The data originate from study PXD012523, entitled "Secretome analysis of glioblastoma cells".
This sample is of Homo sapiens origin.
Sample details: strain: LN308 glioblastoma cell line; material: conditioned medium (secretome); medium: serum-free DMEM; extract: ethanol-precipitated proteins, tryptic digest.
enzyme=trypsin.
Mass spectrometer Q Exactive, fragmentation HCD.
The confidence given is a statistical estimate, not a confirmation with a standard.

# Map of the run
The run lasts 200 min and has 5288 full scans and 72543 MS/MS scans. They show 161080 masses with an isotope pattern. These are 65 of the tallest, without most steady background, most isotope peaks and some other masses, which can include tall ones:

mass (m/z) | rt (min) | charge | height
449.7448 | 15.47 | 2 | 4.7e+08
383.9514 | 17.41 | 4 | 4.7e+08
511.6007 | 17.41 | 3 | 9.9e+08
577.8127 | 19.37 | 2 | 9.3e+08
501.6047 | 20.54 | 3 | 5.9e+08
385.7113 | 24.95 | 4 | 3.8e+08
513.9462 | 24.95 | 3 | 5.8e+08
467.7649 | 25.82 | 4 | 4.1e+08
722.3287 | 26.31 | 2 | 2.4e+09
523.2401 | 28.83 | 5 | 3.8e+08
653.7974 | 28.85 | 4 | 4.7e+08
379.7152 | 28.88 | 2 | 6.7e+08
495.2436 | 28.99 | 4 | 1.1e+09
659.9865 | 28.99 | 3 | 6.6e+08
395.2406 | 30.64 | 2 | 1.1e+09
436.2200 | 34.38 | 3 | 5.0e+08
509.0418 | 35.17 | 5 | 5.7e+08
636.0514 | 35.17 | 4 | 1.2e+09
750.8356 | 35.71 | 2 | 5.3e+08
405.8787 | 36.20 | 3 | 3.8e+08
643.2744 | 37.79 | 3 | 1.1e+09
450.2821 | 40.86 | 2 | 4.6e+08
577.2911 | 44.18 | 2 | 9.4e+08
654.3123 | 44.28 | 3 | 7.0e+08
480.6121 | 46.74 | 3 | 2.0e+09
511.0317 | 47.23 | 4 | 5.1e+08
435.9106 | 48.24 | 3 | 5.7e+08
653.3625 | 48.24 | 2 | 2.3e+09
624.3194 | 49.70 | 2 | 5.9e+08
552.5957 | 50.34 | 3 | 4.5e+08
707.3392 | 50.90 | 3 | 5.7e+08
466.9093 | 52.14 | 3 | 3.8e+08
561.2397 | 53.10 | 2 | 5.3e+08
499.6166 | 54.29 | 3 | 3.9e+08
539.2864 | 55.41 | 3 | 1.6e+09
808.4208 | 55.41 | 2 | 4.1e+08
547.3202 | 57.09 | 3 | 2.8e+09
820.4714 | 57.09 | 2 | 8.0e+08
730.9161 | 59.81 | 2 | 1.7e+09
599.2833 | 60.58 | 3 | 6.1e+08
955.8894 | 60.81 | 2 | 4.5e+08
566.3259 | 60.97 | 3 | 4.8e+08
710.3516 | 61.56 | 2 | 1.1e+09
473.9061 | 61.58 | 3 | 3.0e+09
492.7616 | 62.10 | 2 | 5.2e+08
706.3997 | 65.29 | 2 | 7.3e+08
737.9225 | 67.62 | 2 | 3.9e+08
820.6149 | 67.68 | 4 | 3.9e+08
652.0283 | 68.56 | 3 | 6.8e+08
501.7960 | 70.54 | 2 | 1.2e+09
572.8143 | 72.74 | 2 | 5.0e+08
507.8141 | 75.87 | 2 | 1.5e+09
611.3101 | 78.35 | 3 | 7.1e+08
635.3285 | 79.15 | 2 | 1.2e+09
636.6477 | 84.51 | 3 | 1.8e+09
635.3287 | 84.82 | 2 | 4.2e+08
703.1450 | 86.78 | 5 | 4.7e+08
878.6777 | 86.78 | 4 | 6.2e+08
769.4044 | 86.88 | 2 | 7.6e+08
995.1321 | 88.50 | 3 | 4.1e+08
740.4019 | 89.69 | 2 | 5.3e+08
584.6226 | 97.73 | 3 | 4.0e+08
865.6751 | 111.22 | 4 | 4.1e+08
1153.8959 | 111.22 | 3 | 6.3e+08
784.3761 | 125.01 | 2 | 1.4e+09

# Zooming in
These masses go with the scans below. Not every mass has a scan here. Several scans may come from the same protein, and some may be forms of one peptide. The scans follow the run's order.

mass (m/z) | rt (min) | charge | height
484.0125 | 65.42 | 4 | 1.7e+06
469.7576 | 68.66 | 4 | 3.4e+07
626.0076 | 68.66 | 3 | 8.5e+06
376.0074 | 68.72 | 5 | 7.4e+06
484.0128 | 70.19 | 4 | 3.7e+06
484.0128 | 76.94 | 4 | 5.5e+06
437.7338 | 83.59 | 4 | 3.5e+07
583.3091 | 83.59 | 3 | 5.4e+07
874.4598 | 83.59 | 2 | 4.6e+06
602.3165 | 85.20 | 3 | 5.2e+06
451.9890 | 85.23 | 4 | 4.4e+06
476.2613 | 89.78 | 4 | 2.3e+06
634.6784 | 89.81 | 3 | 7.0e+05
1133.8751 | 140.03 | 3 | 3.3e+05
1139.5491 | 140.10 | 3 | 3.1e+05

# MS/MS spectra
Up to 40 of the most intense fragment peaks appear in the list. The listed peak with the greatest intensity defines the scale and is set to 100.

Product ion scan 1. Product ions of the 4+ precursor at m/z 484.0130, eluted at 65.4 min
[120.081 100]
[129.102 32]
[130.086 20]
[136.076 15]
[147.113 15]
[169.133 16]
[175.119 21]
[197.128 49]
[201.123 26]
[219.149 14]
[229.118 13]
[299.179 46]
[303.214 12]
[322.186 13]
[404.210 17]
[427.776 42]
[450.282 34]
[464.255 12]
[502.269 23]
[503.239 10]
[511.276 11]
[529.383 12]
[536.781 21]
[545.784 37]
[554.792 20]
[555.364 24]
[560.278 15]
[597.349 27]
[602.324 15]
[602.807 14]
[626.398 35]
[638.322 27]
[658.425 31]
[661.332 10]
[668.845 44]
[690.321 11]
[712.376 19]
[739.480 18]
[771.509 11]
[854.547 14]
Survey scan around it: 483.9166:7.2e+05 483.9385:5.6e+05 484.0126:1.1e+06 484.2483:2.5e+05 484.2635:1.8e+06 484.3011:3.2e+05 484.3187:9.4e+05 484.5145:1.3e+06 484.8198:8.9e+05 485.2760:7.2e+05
Peak assignments:
147.113  y1 +K
303.214  y2 +R
450.282  y3 +F
597.349  y4 +F
299.179  y4^2
712.376  y5 +D
404.210  b6^2
511.276  b8^2 +LT
554.792  b9^2 +S
668.845  b11^2 +LD
129.102  y1-H2O
130.086  y1-NH3
120.081  b2-NH3^2
502.269  b8-H2O^2
545.784  b9-H2O^2
602.324  b10-H2O^2
201.123  internal SL
229.118  internal DI
First choice: VRDIEH[Carbamidomethyl]LTSLDFFRK, low, 40%; [Carbamidomethyl]-VRDIEHLTSLDFFRK, very low, 25%; other, very low, 35%
Source protein: Autotaxin (ENPP2, Q13822), if the peptide is right

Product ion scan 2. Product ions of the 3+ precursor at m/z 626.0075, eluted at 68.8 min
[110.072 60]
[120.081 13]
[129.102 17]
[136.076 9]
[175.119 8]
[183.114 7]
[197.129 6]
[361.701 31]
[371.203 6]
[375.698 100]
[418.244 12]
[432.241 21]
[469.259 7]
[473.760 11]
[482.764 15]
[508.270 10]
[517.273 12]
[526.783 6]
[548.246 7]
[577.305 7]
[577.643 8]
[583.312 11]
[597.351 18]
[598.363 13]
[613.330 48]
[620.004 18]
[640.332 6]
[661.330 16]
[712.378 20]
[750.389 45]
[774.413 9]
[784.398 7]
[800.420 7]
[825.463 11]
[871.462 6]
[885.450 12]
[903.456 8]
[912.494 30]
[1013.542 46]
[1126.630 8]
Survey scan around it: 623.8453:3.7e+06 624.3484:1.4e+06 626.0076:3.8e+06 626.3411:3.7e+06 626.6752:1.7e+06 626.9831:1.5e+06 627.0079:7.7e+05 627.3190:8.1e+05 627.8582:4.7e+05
Peak assignments:
597.351  y4
712.378  y5 +D
825.463  y6 +L
912.494  y7 +S
1013.542  y8 +T
1126.630  y9 +L
371.203  b3 +VRD
613.330  b5 +IE
750.389  b6 +H
375.698  b6^2
432.241  b7^2 +L
482.764  b8^2 +T
640.332  b11^2 +SLD
129.102  y1-H2O
120.081  b2-NH3^2
473.760  b8-H2O^2
517.273  b9-H2O^2
620.004  p-H2O^3
110.072  Imm-H
First choice: VRDIEHLTSLDFFRK, very high, 99%
Source protein: Autotaxin (ENPP2, Q13822)

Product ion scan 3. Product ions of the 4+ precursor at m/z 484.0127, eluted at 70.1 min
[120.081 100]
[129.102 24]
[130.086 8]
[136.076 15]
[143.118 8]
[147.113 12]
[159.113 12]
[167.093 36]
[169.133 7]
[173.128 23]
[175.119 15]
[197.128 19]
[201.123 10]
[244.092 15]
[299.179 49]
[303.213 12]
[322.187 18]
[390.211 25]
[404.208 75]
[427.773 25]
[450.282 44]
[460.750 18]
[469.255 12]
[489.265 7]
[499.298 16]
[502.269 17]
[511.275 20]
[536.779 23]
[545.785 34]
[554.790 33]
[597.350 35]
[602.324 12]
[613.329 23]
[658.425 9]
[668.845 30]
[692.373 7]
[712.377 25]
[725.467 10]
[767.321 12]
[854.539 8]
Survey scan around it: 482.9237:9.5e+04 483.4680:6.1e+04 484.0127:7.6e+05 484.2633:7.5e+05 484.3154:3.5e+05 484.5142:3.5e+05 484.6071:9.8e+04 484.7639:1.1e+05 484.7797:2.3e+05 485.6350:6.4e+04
Against scan 2, this peptide measures about 57.02 Da heavier. Shared peaks include that scan's b5, y4 and y5. Shifted by that mass, divided by the ion's charge: that scan's b6^2 to 404.208, b7^2 to 460.750, b8^2 to 511.275, b11^2 to 668.845.
Peak assignments:
147.113  y1 +K
303.213  y2 +R
450.282  y3 +F
597.350  y4 +F
299.179  y4^2
712.377  y5 +D
613.329  b5
404.208  b6^2 +H[Carbamidomethyl]
460.750  b7^2 +L
511.275  b8^2 +T
554.790  b9^2 +S
668.845  b11^2 +LD
129.102  y1-H2O
130.086  y1-NH3
120.081  b2-NH3^2
502.269  b8-H2O^2
545.785  b9-H2O^2
602.324  b10-H2O^2
173.128  internal SL-CO
201.123  internal SL
First choice: VRDIEH[Carbamidomethyl]LTSLDFFRK, moderate, 70%; other, very low, 30%
Source protein: Autotaxin (ENPP2, Q13822), if the peptide is right

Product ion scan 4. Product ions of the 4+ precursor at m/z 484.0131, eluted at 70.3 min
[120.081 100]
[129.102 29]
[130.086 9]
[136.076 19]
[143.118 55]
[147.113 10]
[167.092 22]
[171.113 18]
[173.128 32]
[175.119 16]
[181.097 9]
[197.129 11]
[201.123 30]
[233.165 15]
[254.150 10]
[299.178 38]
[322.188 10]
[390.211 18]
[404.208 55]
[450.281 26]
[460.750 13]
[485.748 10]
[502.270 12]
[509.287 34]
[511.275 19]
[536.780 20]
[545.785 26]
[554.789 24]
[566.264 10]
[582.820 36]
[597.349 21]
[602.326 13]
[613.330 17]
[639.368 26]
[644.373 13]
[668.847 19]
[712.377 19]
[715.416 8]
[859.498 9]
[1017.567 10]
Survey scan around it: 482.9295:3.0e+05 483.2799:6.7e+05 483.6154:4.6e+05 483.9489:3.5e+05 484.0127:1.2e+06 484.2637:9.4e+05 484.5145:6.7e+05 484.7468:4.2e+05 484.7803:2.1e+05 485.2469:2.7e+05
Relative to scan 2, the neutral mass is about 57.02 Da heavier. Shared peaks include scan 2's b5, y4 and y5. Moved by the same mass, divided by the ion's charge: scan 2's b6^2 to 404.208, b7^2 to 460.750, b8^2 to 511.275, b11^2 to 668.847.
Peak assignments:
147.113  y1 +K
450.281  y3 +FR
597.349  y4 +F
299.178  y4^2
712.377  y5 +D
613.330  b5
404.208  b6^2 +H[Carbamidomethyl]
460.750  b7^2 +L
511.275  b8^2 +T
554.789  b9^2 +S
668.847  b11^2 +LD
129.102  y1-H2O
130.086  y1-NH3
120.081  b2-NH3^2
502.270  b8-H2O^2
545.785  b9-H2O^2
602.326  b10-H2O^2
173.128  internal SL-CO
201.123  internal SL
First choice: VRDIEH[Carbamidomethyl]LTSLDFFRK, moderate, 70%; other, very low, 30%
Source protein: Autotaxin (ENPP2, Q13822), if the peptide is right

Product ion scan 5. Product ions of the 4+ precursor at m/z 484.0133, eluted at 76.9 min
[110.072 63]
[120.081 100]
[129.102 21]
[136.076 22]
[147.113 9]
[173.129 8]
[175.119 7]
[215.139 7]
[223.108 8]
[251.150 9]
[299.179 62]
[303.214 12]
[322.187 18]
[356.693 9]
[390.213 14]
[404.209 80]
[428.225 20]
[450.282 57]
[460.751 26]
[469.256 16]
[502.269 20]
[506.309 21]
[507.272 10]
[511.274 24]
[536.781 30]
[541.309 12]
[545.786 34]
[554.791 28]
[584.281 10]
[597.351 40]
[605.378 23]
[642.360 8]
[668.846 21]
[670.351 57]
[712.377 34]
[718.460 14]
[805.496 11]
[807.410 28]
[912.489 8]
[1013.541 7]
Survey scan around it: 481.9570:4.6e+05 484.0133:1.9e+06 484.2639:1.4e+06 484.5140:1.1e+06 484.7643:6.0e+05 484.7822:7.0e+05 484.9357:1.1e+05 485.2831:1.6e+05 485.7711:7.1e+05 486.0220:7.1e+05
Against scan 2, the neutral mass is about 57.02 Da heavier. The peaks in common include scan 2's y4, y5, y7 and y8. Moved by the same mass, divided by the ion's charge: that scan's b3 to 428.225, b5 to 670.351, b6 to 807.410, b6^2 to 404.209, b7^2 to 460.751.
Peak assignments:
147.113  y1 +K
303.214  y2 +R
450.282  y3 +F
597.351  y4 +F
299.179  y4^2
712.377  y5 +D
356.693  y5^2
912.489  y7 +SL
1013.541  y8 +T
507.272  y8^2
428.225  b3 +[Carbamidomethyl]-VRD
541.309  b4 +I
670.351  b5 +E
807.410  b6 +H
404.209  b6^2
460.751  b7^2 +L
511.274  b8^2 +T
554.791  b9^2 +S
668.846  b11^2 +LD
502.269  b8-H2O^2
545.786  b9-H2O^2
129.102  a1
642.360  a5
215.139  internal LT
251.150  internal HL
110.072  Imm-H
120.081  Imm-F
First choice: [Carbamidomethyl]-VRDIEHLTSLDFFRK, moderate, 70%; other, very low, 30%
Source protein: Autotaxin (ENPP2, Q13822), if the peptide is right

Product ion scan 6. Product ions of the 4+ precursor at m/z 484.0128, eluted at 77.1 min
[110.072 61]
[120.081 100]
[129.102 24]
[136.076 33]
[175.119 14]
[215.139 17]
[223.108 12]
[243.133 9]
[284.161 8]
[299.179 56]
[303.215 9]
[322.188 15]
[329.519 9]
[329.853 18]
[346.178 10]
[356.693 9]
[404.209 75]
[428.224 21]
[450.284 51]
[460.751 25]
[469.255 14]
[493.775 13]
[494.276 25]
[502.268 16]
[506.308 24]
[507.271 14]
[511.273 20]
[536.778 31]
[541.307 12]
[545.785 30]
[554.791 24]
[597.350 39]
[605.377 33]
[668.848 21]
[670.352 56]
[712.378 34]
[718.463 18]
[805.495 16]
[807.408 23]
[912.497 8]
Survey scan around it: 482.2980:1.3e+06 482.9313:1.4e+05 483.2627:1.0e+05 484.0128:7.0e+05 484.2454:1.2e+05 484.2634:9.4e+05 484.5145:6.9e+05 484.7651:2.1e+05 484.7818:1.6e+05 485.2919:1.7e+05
Compared with scan 2, the neutral mass is about 57.02 Da heavier. The peaks in common include scan 2's y4, y5 and y7. Shifted by that mass, divided by the ion's charge: scan 2's b3 to 428.224, b5 to 670.352, b6 to 807.408, b6^2 to 404.209, b7^2 to 460.751.
Peak assignments:
303.215  y2 +RK
450.284  y3 +F
597.350  y4 +F
299.179  y4^2
712.378  y5 +D
356.693  y5^2
912.497  y7 +SL
507.271  y8^2 +T
428.224  b3 +[Carbamidomethyl]-VRD
541.307  b4 +I
670.352  b5 +E
807.408  b6 +H
404.209  b6^2
460.751  b7^2 +L
511.273  b8^2 +T
554.791  b9^2 +S
668.848  b11^2 +LD
502.268  b8-H2O^2
545.785  b9-H2O^2
129.102  a1
215.139  internal LT
243.133  internal IE
110.072  Imm-H
120.081  Imm-F
First choice: [Carbamidomethyl]-VRDIEHLTSLDFFRK, moderate, 70%; other, very low, 30%
Source protein: Autotaxin (ENPP2, Q13822), if the peptide is right

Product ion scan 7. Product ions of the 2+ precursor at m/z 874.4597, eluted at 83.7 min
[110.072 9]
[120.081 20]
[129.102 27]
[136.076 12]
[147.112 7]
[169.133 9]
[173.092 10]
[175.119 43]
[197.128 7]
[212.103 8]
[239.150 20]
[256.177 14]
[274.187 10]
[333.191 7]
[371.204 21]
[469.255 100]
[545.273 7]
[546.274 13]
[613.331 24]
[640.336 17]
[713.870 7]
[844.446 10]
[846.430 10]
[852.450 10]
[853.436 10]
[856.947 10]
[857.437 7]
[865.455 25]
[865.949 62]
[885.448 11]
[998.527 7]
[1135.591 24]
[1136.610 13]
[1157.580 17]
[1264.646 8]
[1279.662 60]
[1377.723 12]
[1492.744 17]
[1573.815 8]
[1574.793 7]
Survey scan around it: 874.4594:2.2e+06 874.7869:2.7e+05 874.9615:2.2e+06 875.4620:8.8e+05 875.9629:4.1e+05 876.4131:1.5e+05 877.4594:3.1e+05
Compared with scan 2, the neutral mass is about 128.10 Da lighter. The peaks in common include scan 2's b3, b5 and b11^2. Moved by the same mass: scan 2's y4 to 469.255 (y3 here), y8 to 885.448 (y7 here), y9 to 998.527 (y8 here).
Peak assignments:
175.119  y1 +R
469.255  y3 +FF
885.448  y7
998.527  y8 +L
1135.591  y9 +H
1377.723  y11 +IE
1492.744  y12 +D
256.177  b2 +VR
371.204  b3 +D
613.331  b5 +IE
1279.662  b11
640.336  b11^2
713.870  b12^2 +F
1573.815  b13 +F
239.150  b2-NH3
865.455  p-H2O^2
865.949  p-NH3^2
110.072  Imm-H
120.081  Imm-F
First choice: VRDIEHLTSLDFFR, very high, 99%
Source protein: Autotaxin (ENPP2, Q13822)

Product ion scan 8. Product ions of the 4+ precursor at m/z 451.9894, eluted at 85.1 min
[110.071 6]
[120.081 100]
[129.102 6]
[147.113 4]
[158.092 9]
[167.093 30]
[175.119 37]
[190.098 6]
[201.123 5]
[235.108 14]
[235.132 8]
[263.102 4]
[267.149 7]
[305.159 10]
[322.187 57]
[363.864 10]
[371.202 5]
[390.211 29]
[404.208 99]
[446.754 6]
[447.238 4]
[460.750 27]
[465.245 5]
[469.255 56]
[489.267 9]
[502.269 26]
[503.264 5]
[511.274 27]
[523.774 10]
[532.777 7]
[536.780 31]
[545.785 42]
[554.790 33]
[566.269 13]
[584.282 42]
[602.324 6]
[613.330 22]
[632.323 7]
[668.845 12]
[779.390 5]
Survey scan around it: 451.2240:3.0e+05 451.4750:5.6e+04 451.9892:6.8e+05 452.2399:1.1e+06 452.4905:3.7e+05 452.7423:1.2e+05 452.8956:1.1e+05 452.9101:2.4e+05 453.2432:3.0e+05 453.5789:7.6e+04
Against scan 7, this peptide measures about 57.02 Da heavier. Shared peaks include that scan's b3, b5, y1 and y3. Moved by the same mass, divided by the ion's charge: scan 7's b11^2 to 668.845.
Peak assignments:
175.119  y1 +R
322.187  y2 +F
469.255  y3 +F
235.132  y3^2
584.282  y4 +D
371.202  b3 +VRD
613.330  b5 +IE
404.208  b6^2 +H[Carbamidomethyl]
460.750  b7^2 +L
511.274  b8^2 +T
554.790  b9^2 +S
668.845  b11^2 +LD
158.092  y1-NH3
305.159  y2-NH3
566.269  y4-H2O
120.081  b2-NH3^2
502.269  b8-H2O^2
545.785  b9-H2O^2
602.324  b10-H2O^2
201.123  internal SL
235.108  internal DF-CO
263.102  internal DF
110.071  Imm-H
First choice: VRDIEH[Carbamidomethyl]LTSLDFFR, high, 90%
Source protein: Autotaxin (ENPP2, Q13822)

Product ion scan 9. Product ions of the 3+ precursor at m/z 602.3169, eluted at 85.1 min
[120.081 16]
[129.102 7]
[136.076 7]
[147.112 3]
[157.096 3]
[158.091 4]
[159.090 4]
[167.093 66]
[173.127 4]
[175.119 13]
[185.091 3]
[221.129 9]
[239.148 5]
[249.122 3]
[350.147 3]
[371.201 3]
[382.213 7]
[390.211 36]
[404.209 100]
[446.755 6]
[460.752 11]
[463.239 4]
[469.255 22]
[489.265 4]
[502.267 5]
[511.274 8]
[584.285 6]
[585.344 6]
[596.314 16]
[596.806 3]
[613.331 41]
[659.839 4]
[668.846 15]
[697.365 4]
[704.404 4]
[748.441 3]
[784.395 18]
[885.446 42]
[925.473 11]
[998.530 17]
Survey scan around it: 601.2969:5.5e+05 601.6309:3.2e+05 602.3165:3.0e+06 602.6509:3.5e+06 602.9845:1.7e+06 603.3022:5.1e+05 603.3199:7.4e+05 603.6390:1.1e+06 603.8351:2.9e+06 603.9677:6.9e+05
Same neutral mass as scan 8, at another charge and at about the same time. The peaks in common include that scan's b5, b6^2, b7^2, b8^2, b11^2, y1, y3 and y4.
Peak assignments:
175.119  y1 +R
469.255  y3 +FF
584.285  y4 +D
697.365  y5 +L
784.395  y6 +S
885.446  y7 +T
998.530  y8 +L
596.806  y9^2 +H[Carbamidomethyl]
371.201  b3 +VRD
613.331  b5 +IE
404.209  b6^2 +H[Carbamidomethyl]
460.752  b7^2 +L
511.274  b8^2 +T
668.846  b11^2 +SLD
158.091  y1-NH3
239.148  b2-NH3
120.081  b2-NH3^2
502.267  b8-H2O^2
659.839  b11-H2O^2
596.314  p-H2O^3
First choice: VRDIEH[Carbamidomethyl]LTSLDFFR, high, 90%
Source protein: Autotaxin (ENPP2, Q13822)

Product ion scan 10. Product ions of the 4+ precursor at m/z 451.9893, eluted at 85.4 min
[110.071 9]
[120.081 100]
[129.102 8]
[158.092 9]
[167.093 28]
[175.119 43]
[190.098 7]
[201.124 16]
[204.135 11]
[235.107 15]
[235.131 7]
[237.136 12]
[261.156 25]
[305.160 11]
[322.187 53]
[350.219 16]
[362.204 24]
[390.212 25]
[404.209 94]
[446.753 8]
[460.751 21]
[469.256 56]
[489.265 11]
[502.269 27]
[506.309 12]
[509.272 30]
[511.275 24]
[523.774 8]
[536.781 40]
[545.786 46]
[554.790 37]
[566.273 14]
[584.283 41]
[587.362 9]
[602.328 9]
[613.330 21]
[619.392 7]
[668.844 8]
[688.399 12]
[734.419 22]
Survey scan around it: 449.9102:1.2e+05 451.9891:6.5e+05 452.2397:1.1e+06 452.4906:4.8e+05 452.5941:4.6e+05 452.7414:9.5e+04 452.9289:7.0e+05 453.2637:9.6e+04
Same precursor as scan 8 and at about the same time. Shared peaks include scan 8's b8^2, b9^2, b11^2, y1, y2, y3, y3^2 and y4.
Peak assignments:
175.119  y1 +R
322.187  y2 +F
469.256  y3 +F
235.131  y3^2
584.283  y4 +D
613.330  b5
404.209  b6^2 +H[Carbamidomethyl]
460.751  b7^2 +L
511.275  b8^2 +T
554.790  b9^2 +S
668.844  b11^2 +LD
158.092  y1-NH3
305.160  y2-NH3
566.273  y4-H2O
120.081  b2-NH3^2
502.269  b8-H2O^2
545.786  b9-H2O^2
602.328  b10-H2O^2
201.124  internal SL
110.071  Imm-H
First choice: VRDIEH[Carbamidomethyl]LTSLDFFR, high, 85%; [Carbamidomethyl]-VRDIEHLTSLDFFR, very low, 5%
Source protein: Autotaxin (ENPP2, Q13822)

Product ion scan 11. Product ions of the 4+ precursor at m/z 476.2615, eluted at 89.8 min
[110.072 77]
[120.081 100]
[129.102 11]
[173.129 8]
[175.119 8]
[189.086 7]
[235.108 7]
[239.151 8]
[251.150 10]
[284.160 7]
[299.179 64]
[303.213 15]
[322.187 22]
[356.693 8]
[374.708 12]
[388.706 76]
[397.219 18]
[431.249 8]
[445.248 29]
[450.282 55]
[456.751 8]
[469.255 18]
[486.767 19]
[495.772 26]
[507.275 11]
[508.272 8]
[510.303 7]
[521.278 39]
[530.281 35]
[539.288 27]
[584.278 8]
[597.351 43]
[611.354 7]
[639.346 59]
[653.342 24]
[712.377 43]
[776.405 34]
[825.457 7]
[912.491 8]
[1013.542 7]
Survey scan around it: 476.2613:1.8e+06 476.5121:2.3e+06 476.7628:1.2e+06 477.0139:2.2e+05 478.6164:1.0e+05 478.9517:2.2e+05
Relative to scan 2, the neutral mass is about 26.02 Da heavier. Recurring here: scan 2's y4, y5, y6, y7 and y8. Shifted by that mass, divided by the ion's charge: that scan's b3 to 397.219, b5 to 639.346, b6 to 776.405, b6^2 to 388.706, b7^2 to 445.248.
Peak assignments:
303.213  y2 +RK
450.282  y3 +F
597.351  y4 +F
299.179  y4^2
712.377  y5 +D
356.693  y5^2
825.457  y6 +L
912.491  y7 +S
456.751  y7^2
1013.542  y8 +T
507.275  y8^2
397.219  b3 +[Delta:H(2)C(2)]-VRD
510.303  b4 +I
639.346  b5 +E
776.405  b6 +H
388.706  b6^2
445.248  b7^2 +L
495.772  b8^2 +T
539.288  b9^2 +S
653.342  b11^2 +LD
129.102  y1-H2O
486.767  b8-H2O^2
530.281  b9-H2O^2
611.354  a5
189.086  internal TS
251.150  internal HL
110.072  Imm-H
120.081  Imm-F
First choice: [Delta:H(2)C(2)]-VRDIEHLTSLDFFRK, high, 85%; other, very low, 15%
Source protein: Autotaxin (ENPP2, Q13822)

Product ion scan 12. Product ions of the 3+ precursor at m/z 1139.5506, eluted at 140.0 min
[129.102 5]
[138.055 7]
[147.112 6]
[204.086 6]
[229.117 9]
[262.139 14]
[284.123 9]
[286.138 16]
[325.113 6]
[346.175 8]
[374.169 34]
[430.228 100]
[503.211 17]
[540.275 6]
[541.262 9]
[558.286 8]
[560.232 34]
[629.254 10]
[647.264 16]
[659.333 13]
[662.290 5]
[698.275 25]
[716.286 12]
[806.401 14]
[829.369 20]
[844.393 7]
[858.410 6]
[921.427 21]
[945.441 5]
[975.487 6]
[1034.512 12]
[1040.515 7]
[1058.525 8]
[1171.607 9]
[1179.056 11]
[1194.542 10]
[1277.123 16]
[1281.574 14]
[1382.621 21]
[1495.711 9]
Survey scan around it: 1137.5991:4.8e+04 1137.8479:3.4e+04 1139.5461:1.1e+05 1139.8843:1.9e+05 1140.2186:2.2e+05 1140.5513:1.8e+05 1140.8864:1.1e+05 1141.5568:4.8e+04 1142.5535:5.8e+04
Peak assignments:
147.112  y1 +K
262.139  y2 +D
430.228  y4 +PA
558.286  y5 +Q
659.333  y6 +T
806.401  y7 +F
921.427  y8 +D
1034.512  y9 +L
1194.542  y10 +C[Carbamidomethyl]
1281.574  y11 +S
1382.621  y12 +T
1495.711  y13 +I
1179.056  y20^2
1277.123  y22^2 +PV
129.102  y1-H2O
540.275  y5-H2O
541.262  y5-NH3
374.169  b3-NH3
503.211  b4-NH3
560.232  b5-NH3
647.264  b6-NH3
229.117  internal VE
284.123  internal PAD
286.138  internal VEG
662.290  internal PTHYY
First choice: QYVEGSSIPVPTHYYSIITSC[Carbamidomethyl]LDFTQPADK, high, 90%
Source protein: Autotaxin (ENPP2, Q13822)

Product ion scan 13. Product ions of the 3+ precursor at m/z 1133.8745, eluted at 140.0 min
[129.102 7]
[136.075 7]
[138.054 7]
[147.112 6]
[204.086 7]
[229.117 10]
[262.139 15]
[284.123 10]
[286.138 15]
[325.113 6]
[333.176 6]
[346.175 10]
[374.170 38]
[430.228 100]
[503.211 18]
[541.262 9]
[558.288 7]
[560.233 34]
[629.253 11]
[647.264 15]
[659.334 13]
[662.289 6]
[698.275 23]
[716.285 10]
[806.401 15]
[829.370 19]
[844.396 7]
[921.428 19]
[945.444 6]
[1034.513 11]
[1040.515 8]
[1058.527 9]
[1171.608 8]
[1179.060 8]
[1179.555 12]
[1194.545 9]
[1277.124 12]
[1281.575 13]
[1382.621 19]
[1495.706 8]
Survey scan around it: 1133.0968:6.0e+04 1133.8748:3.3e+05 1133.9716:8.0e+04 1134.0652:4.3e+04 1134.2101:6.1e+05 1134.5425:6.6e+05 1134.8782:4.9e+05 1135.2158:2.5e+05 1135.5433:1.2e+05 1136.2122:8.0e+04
Relative to scan 12, the neutral mass is about 17.03 Da lighter. The peaks in common include that scan's y8, y9, y10, y11, y12, y13, y20^2 and y22^2.
Peak assignments:
147.112  y1 +K
262.139  y2 +D
333.176  y3 +A
430.228  y4 +P
558.288  y5 +Q
659.334  y6 +T
806.401  y7 +F
921.428  y8 +D
1034.513  y9 +L
1194.545  y10 +C[Carbamidomethyl]
1281.575  y11 +S
1382.621  y12 +T
1495.706  y13 +I
1179.060  y20^2
1277.124  y22^2 +PV
374.170  b3 +[Gln->pyro-Glu]-QYV
503.211  b4 +E
560.233  b5 +G
647.264  b6 +S
129.102  y1-H2O
541.262  y5-NH3
629.253  b6-H2O
716.285  b7-H2O
829.370  b8-H2O
346.175  a3
229.117  internal VE
284.123  internal PAD
286.138  internal VEG
662.289  internal PTHYY
136.075  Imm-Y
1179.555  y20^2 isotope
First choice: [Gln->pyro-Glu]-QYVEGSSIPVPTHYYSIITSC[Carbamidomethyl]LDFTQPADK, very high, 99%
Source protein: Autotaxin (ENPP2, Q13822)

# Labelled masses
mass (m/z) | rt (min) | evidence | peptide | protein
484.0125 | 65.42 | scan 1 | VRDIEH[Carbamidomethyl]LTSLDFFRK (only a guess) | ENPP2, if the peptide is right
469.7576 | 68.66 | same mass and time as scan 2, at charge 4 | VRDIEHLTSLDFFRK | ENPP2
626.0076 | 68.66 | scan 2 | VRDIEHLTSLDFFRK | ENPP2
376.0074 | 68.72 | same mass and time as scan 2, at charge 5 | VRDIEHLTSLDFFRK | ENPP2
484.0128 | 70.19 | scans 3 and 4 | VRDIEH[Carbamidomethyl]LTSLDFFRK (uncertain) | ENPP2, if the peptide is right
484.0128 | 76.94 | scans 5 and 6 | [Carbamidomethyl]-VRDIEHLTSLDFFRK (uncertain) | ENPP2, if the peptide is right
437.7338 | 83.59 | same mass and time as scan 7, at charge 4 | VRDIEHLTSLDFFR | ENPP2
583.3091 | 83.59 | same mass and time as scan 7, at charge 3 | VRDIEHLTSLDFFR | ENPP2
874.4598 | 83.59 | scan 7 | VRDIEHLTSLDFFR | ENPP2
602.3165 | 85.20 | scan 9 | VRDIEH[Carbamidomethyl]LTSLDFFR | ENPP2
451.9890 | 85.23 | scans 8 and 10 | VRDIEH[Carbamidomethyl]LTSLDFFR | ENPP2
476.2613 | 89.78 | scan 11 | [Delta:H(2)C(2)]-VRDIEHLTSLDFFRK | ENPP2
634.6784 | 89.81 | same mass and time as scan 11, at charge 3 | [Delta:H(2)C(2)]-VRDIEHLTSLDFFRK | ENPP2
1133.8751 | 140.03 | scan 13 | [Gln->pyro-Glu]-QYVEGSSIPVPTHYYSIITSC[Carbamidomethyl]LDFTQPADK | ENPP2
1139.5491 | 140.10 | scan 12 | QYVEGSSIPVPTHYYSIITSC[Carbamidomethyl]LDFTQPADK | ENPP2

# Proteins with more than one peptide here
- Scans 2, 7, 8, 9, 10, 11, 12 and 13: 3 peptides of Autotaxin (ENPP2, Q13822). These scans cover residues 755-784 and 827-841 of its 863 residues. Scans 1, 3, 4, 5 and 6 may belong here too.